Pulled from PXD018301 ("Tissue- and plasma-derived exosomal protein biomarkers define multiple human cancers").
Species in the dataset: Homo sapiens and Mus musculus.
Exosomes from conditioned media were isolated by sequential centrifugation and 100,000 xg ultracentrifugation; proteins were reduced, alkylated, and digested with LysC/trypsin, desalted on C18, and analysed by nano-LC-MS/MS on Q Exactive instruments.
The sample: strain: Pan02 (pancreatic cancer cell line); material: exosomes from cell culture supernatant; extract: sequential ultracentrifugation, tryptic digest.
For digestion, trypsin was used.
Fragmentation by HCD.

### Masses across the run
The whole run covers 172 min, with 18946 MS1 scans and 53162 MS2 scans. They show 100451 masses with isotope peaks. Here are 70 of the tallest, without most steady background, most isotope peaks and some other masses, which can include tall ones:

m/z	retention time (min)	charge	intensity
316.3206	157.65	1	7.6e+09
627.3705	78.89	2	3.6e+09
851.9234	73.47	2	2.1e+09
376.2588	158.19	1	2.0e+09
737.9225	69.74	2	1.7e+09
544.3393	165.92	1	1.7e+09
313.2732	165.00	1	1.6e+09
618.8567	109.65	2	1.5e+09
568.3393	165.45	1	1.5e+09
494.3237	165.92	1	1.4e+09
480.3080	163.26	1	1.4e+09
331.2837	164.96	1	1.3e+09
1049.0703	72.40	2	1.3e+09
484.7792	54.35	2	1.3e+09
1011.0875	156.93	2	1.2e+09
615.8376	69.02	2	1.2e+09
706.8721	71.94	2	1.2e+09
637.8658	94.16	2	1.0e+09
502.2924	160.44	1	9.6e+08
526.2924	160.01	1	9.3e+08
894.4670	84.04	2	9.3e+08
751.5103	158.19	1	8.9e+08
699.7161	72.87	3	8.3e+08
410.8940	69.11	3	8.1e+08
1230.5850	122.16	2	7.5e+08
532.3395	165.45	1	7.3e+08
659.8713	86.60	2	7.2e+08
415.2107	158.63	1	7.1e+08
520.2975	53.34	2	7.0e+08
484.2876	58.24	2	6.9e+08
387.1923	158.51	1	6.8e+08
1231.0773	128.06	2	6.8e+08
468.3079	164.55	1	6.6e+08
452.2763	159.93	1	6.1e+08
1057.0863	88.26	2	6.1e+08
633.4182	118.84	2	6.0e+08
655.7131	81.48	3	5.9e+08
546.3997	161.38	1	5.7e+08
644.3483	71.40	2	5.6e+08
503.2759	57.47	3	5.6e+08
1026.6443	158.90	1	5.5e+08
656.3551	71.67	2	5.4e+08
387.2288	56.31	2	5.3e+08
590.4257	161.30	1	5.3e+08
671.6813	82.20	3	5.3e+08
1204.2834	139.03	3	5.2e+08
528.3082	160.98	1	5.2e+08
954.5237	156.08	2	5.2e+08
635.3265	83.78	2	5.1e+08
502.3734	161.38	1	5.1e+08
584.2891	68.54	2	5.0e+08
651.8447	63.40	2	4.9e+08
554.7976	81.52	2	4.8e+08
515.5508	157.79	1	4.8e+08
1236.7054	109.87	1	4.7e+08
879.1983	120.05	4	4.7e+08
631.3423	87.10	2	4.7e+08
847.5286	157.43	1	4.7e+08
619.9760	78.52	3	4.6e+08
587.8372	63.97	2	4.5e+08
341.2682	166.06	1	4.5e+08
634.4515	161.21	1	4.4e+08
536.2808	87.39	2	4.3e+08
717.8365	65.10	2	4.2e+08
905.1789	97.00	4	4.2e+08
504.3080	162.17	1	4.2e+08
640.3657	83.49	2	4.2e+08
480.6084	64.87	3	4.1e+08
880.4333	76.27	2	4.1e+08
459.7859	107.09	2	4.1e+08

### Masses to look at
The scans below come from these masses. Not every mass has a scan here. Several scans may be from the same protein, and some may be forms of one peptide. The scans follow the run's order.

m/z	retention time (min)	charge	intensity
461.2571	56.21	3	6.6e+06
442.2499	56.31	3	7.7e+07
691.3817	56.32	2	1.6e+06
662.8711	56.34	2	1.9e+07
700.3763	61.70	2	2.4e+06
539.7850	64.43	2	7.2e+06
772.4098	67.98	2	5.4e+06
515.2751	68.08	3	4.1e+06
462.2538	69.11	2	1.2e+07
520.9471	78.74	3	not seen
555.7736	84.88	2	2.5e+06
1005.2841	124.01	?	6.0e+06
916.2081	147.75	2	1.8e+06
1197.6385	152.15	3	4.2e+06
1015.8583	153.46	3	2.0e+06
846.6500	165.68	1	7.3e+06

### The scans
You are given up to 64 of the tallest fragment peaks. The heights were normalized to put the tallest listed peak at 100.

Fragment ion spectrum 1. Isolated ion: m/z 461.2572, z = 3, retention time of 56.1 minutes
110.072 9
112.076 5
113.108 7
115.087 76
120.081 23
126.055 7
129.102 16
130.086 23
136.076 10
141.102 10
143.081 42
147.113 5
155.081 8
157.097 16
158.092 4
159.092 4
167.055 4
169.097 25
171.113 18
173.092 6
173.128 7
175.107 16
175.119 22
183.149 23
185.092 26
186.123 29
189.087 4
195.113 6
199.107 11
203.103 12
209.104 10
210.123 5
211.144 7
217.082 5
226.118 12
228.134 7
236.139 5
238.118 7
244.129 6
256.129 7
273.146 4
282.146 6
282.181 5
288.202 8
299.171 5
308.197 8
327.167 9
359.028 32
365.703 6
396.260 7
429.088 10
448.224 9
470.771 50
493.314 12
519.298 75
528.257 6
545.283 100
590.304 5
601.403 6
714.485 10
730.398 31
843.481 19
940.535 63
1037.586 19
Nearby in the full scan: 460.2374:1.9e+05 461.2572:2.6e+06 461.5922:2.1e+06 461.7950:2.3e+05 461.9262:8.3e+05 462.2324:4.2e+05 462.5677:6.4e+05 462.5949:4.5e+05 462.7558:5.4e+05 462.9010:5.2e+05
Candidate: AATTPPIK(+57.02)PSWR
Reliability: 90%
Other contenders: none
Identified fragments: 115.087 -> a2 | 143.081 -> b2 | 155.081 -> int AT-H2O | 157.097 -> int PS-CO | 158.092 -> y1-NH3 | 159.092 -> W immonium | 171.113 -> int TP-CO | 173.092 -> int AT | 175.107 -> int TT-CO | 175.119 -> y1 | 183.149 -> int PI-CO | 185.092 -> int PS | 195.113 -> int PP | 199.107 -> int TP | 203.103 -> int TT | 211.144 -> int PI | 226.118 -> b3-H2O | 244.129 -> b3 | 273.146 -> y4²⁺ | 308.197 -> int PPI | 327.167 -> b4-H2O | 365.703 -> y5²⁺ | 396.260 -> int PIK(+57.02) | 470.771 -> y7²⁺ | 493.314 -> int PPIK(+57.02) | 519.298 -> y8²⁺ | 528.257 -> y4-NH3 | 545.283 -> y4 | 730.398 -> y5 | 843.481 -> y6 | 940.535 -> y7 | 1037.586 -> y8

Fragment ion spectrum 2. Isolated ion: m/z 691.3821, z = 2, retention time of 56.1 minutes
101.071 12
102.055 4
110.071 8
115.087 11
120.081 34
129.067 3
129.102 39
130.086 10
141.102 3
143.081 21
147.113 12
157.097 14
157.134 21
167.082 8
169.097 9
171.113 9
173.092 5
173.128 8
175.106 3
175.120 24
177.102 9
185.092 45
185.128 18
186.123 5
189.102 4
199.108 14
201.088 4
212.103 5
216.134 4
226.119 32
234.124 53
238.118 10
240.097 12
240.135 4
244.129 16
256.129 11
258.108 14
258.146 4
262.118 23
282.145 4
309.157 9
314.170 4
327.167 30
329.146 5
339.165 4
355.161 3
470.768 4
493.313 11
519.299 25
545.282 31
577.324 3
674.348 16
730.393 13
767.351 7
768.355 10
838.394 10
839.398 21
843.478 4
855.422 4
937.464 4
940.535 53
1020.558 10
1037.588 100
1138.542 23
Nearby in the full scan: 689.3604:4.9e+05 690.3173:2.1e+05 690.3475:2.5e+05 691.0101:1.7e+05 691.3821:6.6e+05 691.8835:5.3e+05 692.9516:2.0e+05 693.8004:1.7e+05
Same neutral mass as scan 1, at another charge and at about the same time. Recurring here: scan 1's y1, y4, y5, y6, y7, y7²⁺, y8 and y8²⁺.
Candidate: AATTPPIK(+57.02)PSWR
Reliability: 90%
Other contenders: none
Identified fragments: 115.087 -> a2 | 143.081 -> b2 | 175.120 -> y1 | 216.134 -> a3 | 226.119 -> b3-H2O | 244.129 -> b3 | 327.167 -> b4-H2O | 470.768 -> y7²⁺ | 493.313 -> int PPIK(+57.02) | 519.299 -> y8²⁺ | 545.282 -> y4 | 730.393 -> y5 | 843.478 -> y6 | 940.535 -> y7 | 1020.558 -> y8-NH3 | 1037.588 -> y8

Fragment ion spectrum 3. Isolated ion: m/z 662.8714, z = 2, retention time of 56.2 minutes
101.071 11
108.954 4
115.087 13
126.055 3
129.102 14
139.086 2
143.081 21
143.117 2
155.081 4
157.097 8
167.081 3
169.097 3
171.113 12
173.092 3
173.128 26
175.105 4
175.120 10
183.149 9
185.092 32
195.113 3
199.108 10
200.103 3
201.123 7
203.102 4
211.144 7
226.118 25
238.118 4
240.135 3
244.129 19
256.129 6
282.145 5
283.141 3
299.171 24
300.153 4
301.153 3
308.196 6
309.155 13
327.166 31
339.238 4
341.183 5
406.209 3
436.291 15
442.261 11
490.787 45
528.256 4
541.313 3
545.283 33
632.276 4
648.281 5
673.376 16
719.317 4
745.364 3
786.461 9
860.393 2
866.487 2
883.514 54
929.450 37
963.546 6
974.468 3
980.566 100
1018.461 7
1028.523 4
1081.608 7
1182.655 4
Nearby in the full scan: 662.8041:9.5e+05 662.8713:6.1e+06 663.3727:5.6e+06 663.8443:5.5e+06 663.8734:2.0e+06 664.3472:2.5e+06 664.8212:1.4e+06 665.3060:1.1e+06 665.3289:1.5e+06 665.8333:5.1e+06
Against scan 2, the neutral mass is about 57.02 Da lighter. The peaks in common include scan 2's b2, b3, y1 and y4. Moved by the same mass, divided by the ion's charge: that scan's y5 to 673.376, y6 to 786.461, y7 to 883.514, y7²⁺ to 442.261, y8 to 980.566.
Candidate: AATTPPIKPSWR
Reliability: 99%
Other contenders: none
Identified fragments: 115.087 -> a2 | 143.081 -> b2 | 155.081 -> int AT-H2O | 157.097 -> int PS-CO | 167.081 -> int PS-H2O | 173.092 -> int AT | 175.120 -> y1 | 183.149 -> int PI-CO | 185.092 -> int PS | 195.113 -> int PP | 199.108 -> int TP | 203.102 -> int TT | 211.144 -> int PI | 226.118 -> b3-H2O | 244.129 -> b3 | 282.145 -> int TTP-H2O | 300.153 -> int TTP | 308.196 -> int PPI | 327.166 -> b4-H2O | 339.238 -> int PIK | 436.291 -> int PPIK | 442.261 -> y7²⁺ | 490.787 -> y8²⁺ | 528.256 -> y4-NH3 | 541.313 -> y9²⁺ | 545.283 -> y4 | 673.376 -> y5 | 786.461 -> y6 | 866.487 -> y7-NH3 | 883.514 -> y7 | 963.546 -> y8-NH3 | 980.566 -> y8 | 1081.608 -> y9 | 1182.655 -> y10
Apparently also in the isolation window: VAQVPLAPEC(+57.02)SR, charge 2, m/z 663.84; its peaks: 171.113 -> b2 | 299.171 -> b3 | 719.317 -> y6 | 929.450 -> y8 | 1028.523 -> y9

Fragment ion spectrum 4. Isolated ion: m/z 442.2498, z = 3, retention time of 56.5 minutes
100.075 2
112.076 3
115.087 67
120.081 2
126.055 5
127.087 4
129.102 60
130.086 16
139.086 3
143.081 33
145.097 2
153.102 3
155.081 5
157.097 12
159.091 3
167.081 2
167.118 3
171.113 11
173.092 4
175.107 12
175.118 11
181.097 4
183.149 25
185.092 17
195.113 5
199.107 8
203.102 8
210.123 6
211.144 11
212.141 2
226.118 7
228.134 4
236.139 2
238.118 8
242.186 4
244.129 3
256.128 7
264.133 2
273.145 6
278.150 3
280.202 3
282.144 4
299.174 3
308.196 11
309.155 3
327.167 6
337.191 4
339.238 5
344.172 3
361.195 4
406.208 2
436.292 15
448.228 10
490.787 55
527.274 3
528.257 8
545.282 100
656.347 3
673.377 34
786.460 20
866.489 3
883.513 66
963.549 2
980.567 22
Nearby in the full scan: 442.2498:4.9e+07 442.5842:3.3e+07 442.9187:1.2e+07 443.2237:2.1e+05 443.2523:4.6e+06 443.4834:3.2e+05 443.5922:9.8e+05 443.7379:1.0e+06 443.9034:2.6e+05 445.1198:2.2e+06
The same neutral mass as scan 3, in a different charge state and at about the same time. Recurring here: scan 3's b3, y1, y4, y5, y6, y7, y8 and y8²⁺.
Candidate: AATTPPIKPSWR
Reliability: 99%
Other contenders: none
Identified fragments: 115.087 -> a2 | 143.081 -> b2 | 145.097 -> int AT-CO | 155.081 -> int AT-H2O | 157.097 -> int PS-CO | 159.091 -> W immonium | 167.081 -> int PS-H2O | 167.118 -> int PP-CO | 171.113 -> int TP-CO | 173.092 -> int AT | 175.107 -> int TT-CO | 175.118 -> y1 | 181.097 -> int TP-H2O | 183.149 -> int PI-CO | 185.092 -> int PS | 195.113 -> int PP | 199.107 -> int TP | 203.102 -> int TT | 211.144 -> int PI | 226.118 -> b3-H2O | 242.186 -> int IK | 244.129 -> b3 | 273.145 -> y4²⁺ | 308.196 -> int PPI | 327.167 -> b4-H2O | 337.191 -> y5²⁺ | 339.238 -> int PIK | 344.172 -> y2-NH3 | 361.195 -> y2 | 436.292 -> int PPIK | 448.228 -> y3 | 490.787 -> y8²⁺ | 527.274 -> y4-H2O | 528.257 -> y4-NH3 | 545.282 -> y4 | 656.347 -> y5-NH3 | 673.377 -> y5 | 786.460 -> y6 | 866.489 -> y7-NH3 | 883.513 -> y7 | 980.567 -> y8

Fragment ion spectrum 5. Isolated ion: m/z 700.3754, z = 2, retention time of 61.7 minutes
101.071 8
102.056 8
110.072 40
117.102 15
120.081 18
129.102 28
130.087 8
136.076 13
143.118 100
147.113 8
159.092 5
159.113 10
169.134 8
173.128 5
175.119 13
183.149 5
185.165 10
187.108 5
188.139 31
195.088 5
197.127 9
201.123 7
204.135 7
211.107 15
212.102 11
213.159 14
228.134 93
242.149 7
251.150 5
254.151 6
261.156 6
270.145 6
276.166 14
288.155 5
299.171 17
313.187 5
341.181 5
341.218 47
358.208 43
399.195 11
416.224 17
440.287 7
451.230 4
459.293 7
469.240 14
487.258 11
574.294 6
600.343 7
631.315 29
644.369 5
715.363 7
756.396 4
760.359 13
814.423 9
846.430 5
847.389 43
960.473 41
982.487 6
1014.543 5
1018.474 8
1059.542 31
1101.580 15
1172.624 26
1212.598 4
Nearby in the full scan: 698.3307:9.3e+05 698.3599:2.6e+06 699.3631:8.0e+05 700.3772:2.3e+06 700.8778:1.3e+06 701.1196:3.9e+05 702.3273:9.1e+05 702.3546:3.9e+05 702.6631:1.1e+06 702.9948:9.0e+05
Candidate: VQIVLSEGSAPSGR
Reliability: 90%
Other contenders: none
Identified fragments: 101.071 -> Q immonium | 102.056 -> E immonium | 173.128 -> int LS-CO | 175.119 -> y1 | 185.165 -> int IV-CO | 201.123 -> int LS | 211.107 -> b2-NH3 | 213.159 -> int IV | 228.134 -> b2 | 242.149 -> int QI | 341.218 -> b3 | 399.195 -> y4-NH3 | 416.224 -> y4 | 440.287 -> b4 | 487.258 -> y5 | 574.294 -> y6 | 631.315 -> y7 | 760.359 -> y8 | 847.389 -> y9 | 960.473 -> y10 | 1059.542 -> y11 | 1172.624 -> y12

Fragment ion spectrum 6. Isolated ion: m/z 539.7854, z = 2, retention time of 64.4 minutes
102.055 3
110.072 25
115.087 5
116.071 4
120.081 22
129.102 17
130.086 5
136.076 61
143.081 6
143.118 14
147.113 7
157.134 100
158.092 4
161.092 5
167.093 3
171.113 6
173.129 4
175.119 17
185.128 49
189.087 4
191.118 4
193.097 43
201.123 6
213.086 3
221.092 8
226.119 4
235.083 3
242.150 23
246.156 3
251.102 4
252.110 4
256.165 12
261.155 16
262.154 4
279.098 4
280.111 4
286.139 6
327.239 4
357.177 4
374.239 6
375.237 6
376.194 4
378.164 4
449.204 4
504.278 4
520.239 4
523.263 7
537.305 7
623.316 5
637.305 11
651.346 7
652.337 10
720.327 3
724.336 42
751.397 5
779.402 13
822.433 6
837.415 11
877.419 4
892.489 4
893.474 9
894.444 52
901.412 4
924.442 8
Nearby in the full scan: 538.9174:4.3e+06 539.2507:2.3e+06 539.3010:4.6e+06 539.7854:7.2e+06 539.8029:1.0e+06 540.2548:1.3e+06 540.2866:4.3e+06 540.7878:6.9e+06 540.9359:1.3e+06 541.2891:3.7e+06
Candidate: ALGLSNFNSR
Reliability: 99%
Other contenders: none
Identified fragments: 120.081 -> F immonium | 143.118 -> int LG-CO | 157.134 -> a2 | 158.092 -> y1-NH3 | 171.113 -> int LG | 173.129 -> int LS-CO | 175.119 -> y1 | 185.128 -> b2 | 201.123 -> int LS | 242.150 -> b3 | 262.154 -> y2 | 376.194 -> y3 | 523.263 -> y4 | 637.305 -> y5 | 724.336 -> y6 | 837.415 -> y7 | 877.419 -> y8-NH3 | 894.444 -> y8
Apparently also in the isolation window: GYAFNHSADFETVR, charge 3, m/z 538.58; its peaks: 221.092 -> b2 | 375.237 -> y3 | 504.278 -> y4 | 651.346 -> y5 | 924.442 -> y8

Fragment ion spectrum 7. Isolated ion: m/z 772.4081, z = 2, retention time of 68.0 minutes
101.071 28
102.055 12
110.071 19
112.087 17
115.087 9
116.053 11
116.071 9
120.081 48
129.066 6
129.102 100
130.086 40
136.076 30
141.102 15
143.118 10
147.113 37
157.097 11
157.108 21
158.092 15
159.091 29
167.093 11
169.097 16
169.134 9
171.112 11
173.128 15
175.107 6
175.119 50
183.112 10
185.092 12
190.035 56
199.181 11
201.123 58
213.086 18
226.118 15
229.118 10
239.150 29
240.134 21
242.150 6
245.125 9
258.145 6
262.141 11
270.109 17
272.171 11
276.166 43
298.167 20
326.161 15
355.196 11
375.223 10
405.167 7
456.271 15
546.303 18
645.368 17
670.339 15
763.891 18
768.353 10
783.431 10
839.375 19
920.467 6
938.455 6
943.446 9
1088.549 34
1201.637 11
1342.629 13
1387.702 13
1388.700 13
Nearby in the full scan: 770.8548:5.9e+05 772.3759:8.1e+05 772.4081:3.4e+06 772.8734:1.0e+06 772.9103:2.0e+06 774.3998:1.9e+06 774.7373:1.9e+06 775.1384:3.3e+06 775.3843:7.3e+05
Candidate: RWLPAGTGPQAFSR
Reliability: 90%
Other contenders: none
Identified fragments: 101.071 -> Q immonium | 112.087 -> R-NH3 immonium | 120.081 -> F immonium | 157.108 -> y1-H2O | 158.092 -> y1-NH3 | 159.091 -> W immonium | 175.119 -> y1 | 226.118 -> int PAG | 245.125 -> y2-NH3 | 326.161 -> b2-NH3 | 456.271 -> b3 | 763.891 -> parent-NH3²⁺ | 920.467 -> y9 | 1088.549 -> y11 | 1201.637 -> y12 | 1387.702 -> y13 | 1388.700 -> y13 13C

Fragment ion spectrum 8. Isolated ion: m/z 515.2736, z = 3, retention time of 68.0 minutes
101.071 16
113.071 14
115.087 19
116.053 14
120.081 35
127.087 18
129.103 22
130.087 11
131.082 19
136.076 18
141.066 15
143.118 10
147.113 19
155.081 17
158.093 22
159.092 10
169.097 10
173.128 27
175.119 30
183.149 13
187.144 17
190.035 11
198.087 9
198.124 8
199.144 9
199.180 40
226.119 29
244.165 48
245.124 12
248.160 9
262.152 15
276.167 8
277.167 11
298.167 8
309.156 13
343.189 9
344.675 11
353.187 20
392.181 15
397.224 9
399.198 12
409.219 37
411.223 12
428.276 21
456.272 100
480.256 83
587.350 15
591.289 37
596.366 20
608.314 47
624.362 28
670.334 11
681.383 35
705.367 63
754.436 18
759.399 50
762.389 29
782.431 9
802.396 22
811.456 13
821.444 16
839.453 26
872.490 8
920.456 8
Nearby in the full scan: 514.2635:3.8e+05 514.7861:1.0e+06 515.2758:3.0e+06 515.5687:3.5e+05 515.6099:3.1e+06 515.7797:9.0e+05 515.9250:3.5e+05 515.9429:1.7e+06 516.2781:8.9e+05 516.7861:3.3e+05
Same neutral mass as scan 7, at another charge and at about the same time. The peaks in common include scan 7's b3, y1 and y9.
Candidate: RWLPAGTGPQAFSR
Reliability: 99%
Other contenders: none
Identified fragments: 101.071 -> Q immonium | 120.081 -> F immonium | 127.087 -> int GP-CO | 155.081 -> int GP | 158.093 -> y1-NH3 | 159.092 -> W immonium | 169.097 -> int PA | 175.119 -> y1 | 198.124 -> int PQ-CO | 226.119 -> int PQ | 245.124 -> y2-NH3 | 262.152 -> y2 | 277.167 -> b4²⁺ | 343.189 -> b2 | 344.675 -> y6-NH3²⁺ | 353.187 -> y6²⁺ | 397.224 -> int WLP | 409.219 -> y3 | 411.223 -> b8-H2O²⁺ | 428.276 -> a3 | 456.272 -> b3 | 480.256 -> y4 | 591.289 -> y5-NH3 | 596.366 -> a5 | 608.314 -> y5 | 624.362 -> b5 | 681.383 -> b6 | 705.367 -> y6 | 754.436 -> a7 | 762.389 -> y7 | 782.431 -> b7 | 811.456 -> a8 | 821.444 -> b8-H2O | 839.453 -> b8 | 920.456 -> y9

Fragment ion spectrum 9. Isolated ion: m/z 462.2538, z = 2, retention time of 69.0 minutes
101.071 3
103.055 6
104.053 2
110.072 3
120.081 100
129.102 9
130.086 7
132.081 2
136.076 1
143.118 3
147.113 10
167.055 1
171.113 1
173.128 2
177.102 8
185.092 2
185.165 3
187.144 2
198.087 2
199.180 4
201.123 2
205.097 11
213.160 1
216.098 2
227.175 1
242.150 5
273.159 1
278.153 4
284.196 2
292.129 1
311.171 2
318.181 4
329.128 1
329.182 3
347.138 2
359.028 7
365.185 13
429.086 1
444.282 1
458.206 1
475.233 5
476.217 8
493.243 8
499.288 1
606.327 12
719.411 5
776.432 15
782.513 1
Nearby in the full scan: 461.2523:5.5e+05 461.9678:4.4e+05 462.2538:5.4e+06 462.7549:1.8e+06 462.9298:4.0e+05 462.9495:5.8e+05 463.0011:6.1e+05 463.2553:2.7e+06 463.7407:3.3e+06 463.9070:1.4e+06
Candidate: FGLIQSMK
Reliability: 99%
Other contenders: none
Identified fragments: 101.071 -> Q immonium | 104.053 -> M immonium | 120.081 -> F immonium | 129.102 -> y1-H2O | 130.086 -> y1-NH3 | 143.118 -> int GL-CO | 147.113 -> y1 | 171.113 -> int GL | 177.102 -> a2 | 198.087 -> int QS-H2O | 199.180 -> int LI-CO | 205.097 -> b2 | 216.098 -> int QS | 227.175 -> int LI | 242.150 -> int IQ | 278.153 -> y2 | 284.196 -> int GLI | 311.171 -> int IQS-H2O | 318.181 -> b3 | 329.128 -> int QSM-H2O | 329.182 -> int IQS | 347.138 -> int QSM | 365.185 -> y3 | 475.233 -> y4-H2O | 476.217 -> y4-NH3 | 493.243 -> y4 | 606.327 -> y5 | 719.411 -> y6 | 776.432 -> y7

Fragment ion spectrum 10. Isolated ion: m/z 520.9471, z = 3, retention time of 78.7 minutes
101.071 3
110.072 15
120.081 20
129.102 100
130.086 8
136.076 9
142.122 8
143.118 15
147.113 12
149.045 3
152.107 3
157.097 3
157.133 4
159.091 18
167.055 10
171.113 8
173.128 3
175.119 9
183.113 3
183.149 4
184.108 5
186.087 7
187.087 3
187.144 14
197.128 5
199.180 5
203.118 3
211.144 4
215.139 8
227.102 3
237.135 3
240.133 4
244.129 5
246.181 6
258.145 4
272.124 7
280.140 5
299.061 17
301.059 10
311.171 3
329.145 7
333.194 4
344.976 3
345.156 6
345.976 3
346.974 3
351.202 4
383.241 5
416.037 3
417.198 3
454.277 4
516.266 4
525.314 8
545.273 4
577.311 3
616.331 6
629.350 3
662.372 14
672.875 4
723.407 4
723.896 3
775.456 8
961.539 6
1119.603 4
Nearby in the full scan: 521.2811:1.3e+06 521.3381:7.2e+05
Candidate: (+57.02)-VDGISAWIHAAHVK
Reliability: 85%
Other contenders: VD(+57.02)GISAWIHAAHVK (prob. 5%)
Identified fragments, assuming the first: 110.072 -> H immonium | 129.102 -> a1 | 130.086 -> y1-NH3 | 143.118 -> int GI-CO | 147.113 -> y1 | 157.097 -> b1 | 159.091 -> W immonium | 171.113 -> int GI | 237.135 -> int HV | 240.133 -> int GIS-H2O | 244.129 -> a2 | 246.181 -> y2 | 258.145 -> int GIS | 272.124 -> b2 | 280.140 -> int HAA | 329.145 -> b3 | 345.156 -> int SAW | 383.241 -> y3 | 417.198 -> int HAAH | 454.277 -> y4 | 525.314 -> y5 | 545.273 -> b10-H2O²⁺ | 662.372 -> y6 | 775.456 -> y7 | 961.539 -> y8 | 1119.603 -> y10

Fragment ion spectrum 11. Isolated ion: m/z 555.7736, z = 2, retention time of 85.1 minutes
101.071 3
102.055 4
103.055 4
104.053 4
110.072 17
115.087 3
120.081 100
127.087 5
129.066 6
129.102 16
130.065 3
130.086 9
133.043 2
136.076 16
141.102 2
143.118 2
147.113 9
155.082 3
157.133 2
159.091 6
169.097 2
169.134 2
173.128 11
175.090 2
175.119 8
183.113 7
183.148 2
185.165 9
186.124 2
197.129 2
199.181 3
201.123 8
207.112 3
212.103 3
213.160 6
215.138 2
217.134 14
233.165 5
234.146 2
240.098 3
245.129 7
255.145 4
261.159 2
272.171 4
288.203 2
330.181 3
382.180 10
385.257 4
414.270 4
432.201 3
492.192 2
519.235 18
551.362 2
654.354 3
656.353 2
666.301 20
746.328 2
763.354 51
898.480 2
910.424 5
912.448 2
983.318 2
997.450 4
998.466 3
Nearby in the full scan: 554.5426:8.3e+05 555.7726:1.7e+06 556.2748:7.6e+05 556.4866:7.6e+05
Candidate: LSFPFSC(+57.02)PR
Reliability: 99%
Other contenders: none
Identified fragments: 120.081 -> F immonium | 133.043 -> C(cam) immonium | 173.128 -> a2 | 175.119 -> y1 | 183.113 -> b2-H2O | 201.123 -> b2 | 217.134 -> int FP-CO | 245.129 -> int FP | 255.145 -> y2-NH3 | 272.171 -> y2 | 330.181 -> b3-H2O | 382.180 -> y6²⁺ | 432.201 -> y3 | 492.192 -> int PFSC(+57.02) | 519.235 -> y4 | 666.301 -> y5 | 746.328 -> y6-NH3 | 763.354 -> y6 | 910.424 -> y7 | 997.450 -> y8

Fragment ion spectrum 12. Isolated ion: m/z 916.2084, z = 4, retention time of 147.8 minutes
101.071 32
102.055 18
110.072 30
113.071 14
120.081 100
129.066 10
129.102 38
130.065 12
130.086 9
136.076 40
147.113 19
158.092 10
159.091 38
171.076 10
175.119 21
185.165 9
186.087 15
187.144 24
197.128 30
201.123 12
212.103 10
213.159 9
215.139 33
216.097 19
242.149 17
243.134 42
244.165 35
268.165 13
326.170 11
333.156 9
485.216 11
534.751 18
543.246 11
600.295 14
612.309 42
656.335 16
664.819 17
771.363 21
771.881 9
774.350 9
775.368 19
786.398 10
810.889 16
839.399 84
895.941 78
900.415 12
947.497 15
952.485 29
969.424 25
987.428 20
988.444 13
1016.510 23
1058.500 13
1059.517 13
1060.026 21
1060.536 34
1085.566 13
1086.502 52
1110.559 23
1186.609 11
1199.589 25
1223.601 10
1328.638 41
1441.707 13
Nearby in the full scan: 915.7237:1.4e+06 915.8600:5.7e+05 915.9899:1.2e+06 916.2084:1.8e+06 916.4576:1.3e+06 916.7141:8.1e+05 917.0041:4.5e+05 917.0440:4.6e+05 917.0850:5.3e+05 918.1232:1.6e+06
Candidate: REAGELDESVLELTSQILGANPDFATLWNC(+57.02)RR isolated at M+1
Reliability: 80%
Other contenders: RQ(+0.98)AGELDESVLELTSQILGANPDFATLWNC(+57.02)RR isolated at M+1 (prob. 10%)
Identified fragments, assuming the first: 101.071 -> Q immonium | 102.055 -> E immonium | 120.081 -> F immonium | 129.066 -> int AG | 158.092 -> y1-NH3 | 159.091 -> W immonium | 175.119 -> y1 | 185.165 -> int VL-CO | 186.087 -> int AN | 187.144 -> int LT-CO | 197.128 -> int LT-H2O | 212.103 -> int NP | 213.159 -> int VL | 215.139 -> int LT | 216.097 -> int SQ | 242.149 -> int QI | 243.134 -> int EL | 485.216 -> b9-H2O²⁺ | 534.751 -> b10-H2O²⁺ | 543.246 -> b5 | 600.295 -> b11²⁺ | 612.309 -> y9²⁺ | 656.335 -> b6 | 664.819 -> b12²⁺ | 771.363 -> b7 | 771.881 -> b14²⁺ | 774.350 -> y5-NH3 | 775.368 -> y12²⁺ | 810.889 -> y13²⁺ | 839.399 -> y14²⁺ | 895.941 -> y15²⁺ | 900.415 -> b8 | 952.485 -> y16²⁺ | 969.424 -> b9-H2O | 987.428 -> b9 | 1016.510 -> y17²⁺ | 1059.517 -> y8-NH3 | 1060.026 -> y18²⁺ | 1060.536 -> y18²⁺ 13C | 1086.502 -> b10 | 1110.559 -> y19²⁺ | 1199.589 -> b11 | 1223.601 -> y9 | 1328.638 -> b12 | 1441.707 -> b13

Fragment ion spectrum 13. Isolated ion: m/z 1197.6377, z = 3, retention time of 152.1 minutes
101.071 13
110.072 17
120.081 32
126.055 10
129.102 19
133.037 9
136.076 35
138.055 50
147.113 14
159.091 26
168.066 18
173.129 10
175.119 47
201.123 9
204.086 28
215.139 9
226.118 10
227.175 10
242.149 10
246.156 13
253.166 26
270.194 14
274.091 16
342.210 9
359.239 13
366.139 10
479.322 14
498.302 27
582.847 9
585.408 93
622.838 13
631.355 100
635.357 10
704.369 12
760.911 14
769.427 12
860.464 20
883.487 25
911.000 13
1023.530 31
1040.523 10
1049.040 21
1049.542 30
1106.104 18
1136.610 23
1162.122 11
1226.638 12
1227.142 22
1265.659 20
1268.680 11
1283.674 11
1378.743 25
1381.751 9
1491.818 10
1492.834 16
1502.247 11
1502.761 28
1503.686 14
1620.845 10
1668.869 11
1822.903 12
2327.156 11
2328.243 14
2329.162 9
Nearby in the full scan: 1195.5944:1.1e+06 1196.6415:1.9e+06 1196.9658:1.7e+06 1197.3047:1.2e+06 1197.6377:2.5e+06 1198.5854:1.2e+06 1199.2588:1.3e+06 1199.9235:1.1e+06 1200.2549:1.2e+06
Candidate: IRVEHIIREDYLVEAMEILELYC(+57.02)DLLLAR isolated at M+3
Reliability: 99%
Other contenders: none
Identified fragments: 110.072 -> H immonium | 136.076 -> Y immonium | 175.119 -> y1 | 227.175 -> int II | 246.156 -> y2 | 253.166 -> b2-NH3 | 270.194 -> b2 | 342.210 -> y3-NH3 | 359.239 -> y3 | 498.302 -> b4 | 585.408 -> y5 | 622.838 -> b10-NH3²⁺ | 631.355 -> b10²⁺ | 635.357 -> b5 | 704.369 -> b11-NH3²⁺ | 760.911 -> b12-NH3²⁺ | 769.427 -> b12²⁺ | 860.464 -> y7 | 883.487 -> b14²⁺ | 1023.530 -> y8 | 1040.523 -> b17-NH3²⁺ | 1049.040 -> b17²⁺ | 1049.542 -> b17²⁺ 13C | 1136.610 -> y9 | 1162.122 -> b19²⁺ | 1226.638 -> b20²⁺ | 1227.142 -> b20²⁺ 13C | 1265.659 -> y10 | 1378.743 -> y11 | 1491.818 -> y12 | 1492.834 -> y12 13C | 1502.247 -> b24²⁺ | 1502.761 -> b24²⁺ 13C | 1620.845 -> y13

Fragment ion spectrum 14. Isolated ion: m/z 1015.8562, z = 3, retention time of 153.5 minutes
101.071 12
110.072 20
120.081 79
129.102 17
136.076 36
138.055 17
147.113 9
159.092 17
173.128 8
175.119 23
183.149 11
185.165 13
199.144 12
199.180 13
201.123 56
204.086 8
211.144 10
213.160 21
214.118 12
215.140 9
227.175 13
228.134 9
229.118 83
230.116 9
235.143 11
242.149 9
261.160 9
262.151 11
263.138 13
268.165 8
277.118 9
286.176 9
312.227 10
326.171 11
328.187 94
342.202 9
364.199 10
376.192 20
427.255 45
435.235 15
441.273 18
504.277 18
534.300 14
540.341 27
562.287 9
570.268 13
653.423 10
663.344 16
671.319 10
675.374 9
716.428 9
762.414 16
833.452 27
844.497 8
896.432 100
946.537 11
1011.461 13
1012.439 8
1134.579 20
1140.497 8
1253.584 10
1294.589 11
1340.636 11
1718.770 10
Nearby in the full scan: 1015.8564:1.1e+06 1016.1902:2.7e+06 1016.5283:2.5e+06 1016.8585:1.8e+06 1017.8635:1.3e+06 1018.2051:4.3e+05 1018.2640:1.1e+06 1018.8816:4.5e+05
Candidate: DLVVLLFETALLSSGFSLEDPQTH(+57.02)SNR
Reliability: 90%
Other contenders: none
Identified fragments: 101.071 -> Q immonium | 110.072 -> H immonium | 120.081 -> F immonium | 175.119 -> y1 | 185.165 -> int LV-CO | 199.144 -> int VV | 199.180 -> int LL-CO | 201.123 -> a2 | 213.160 -> int LV | 227.175 -> int LL | 229.118 -> b2 | 261.160 -> int LF | 268.165 -> int TAL-H2O | 277.118 -> int FE | 286.176 -> int TAL | 312.227 -> int LVV | 328.187 -> b3 | 376.192 -> y3 | 427.255 -> b4 | 540.341 -> b5 | 570.268 -> y4 | 653.423 -> b6 | 671.319 -> y5 | 896.432 -> y7 | 1011.461 -> y8 | 1140.497 -> y9 | 1253.584 -> y10 | 1718.770 -> y15

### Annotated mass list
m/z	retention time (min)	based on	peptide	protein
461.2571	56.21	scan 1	AATTPPIK(+57.02)PSWR	Gag-Pol polyprotein (A0A240FAT1)
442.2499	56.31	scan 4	AATTPPIKPSWR	Gag-Pol polyprotein (A0A240FAT1)
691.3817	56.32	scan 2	AATTPPIK(+57.02)PSWR	Gag-Pol polyprotein (A0A240FAT1)
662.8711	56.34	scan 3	AATTPPIKPSWR	Gag-Pol polyprotein (A0A240FAT1)
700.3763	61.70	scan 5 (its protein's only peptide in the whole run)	VQIVLSEGSAPSGR	Susd6 (rests on one peptide)
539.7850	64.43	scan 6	ALGLSNFNSR	Akr1a1
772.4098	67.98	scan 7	RWLPAGTGPQAFSR	Vasp
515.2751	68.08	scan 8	RWLPAGTGPQAFSR	Vasp
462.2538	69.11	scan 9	FGLIQSMK	Ist1
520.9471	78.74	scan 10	(+57.02)-VDGISAWIHAAHVK (site uncertain)	Gag-Pol polyprotein (A0A240FAT1)
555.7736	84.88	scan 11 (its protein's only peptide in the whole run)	LSFPFSC(+57.02)PR	Fzd7 (rests on one peptide)
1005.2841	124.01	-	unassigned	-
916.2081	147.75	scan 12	REAGELDESVLELTSQILGANPDFATLWNC(+57.02)RR isolated at M+1 (uncertain)	-
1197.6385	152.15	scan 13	IRVEHIIREDYLVEAMEILELYC(+57.02)DLLLAR isolated at M+3	Ist1
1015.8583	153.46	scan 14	DLVVLLFETALLSSGFSLEDPQTH(+57.02)SNR	Hsp90ab1
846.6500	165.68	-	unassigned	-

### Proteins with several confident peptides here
- Scans 1, 2, 3, 4 and 10: 2 peptides of Gag-Pol polyprotein (A0A240FAT1). These scans cover residues 1692-1717 of its 1734 residues.
- Scans 9 and 13: 2 peptides of IST1 homolog (Ist1, Q9CX00). These scans cover residues 54-90 of its 362 residues.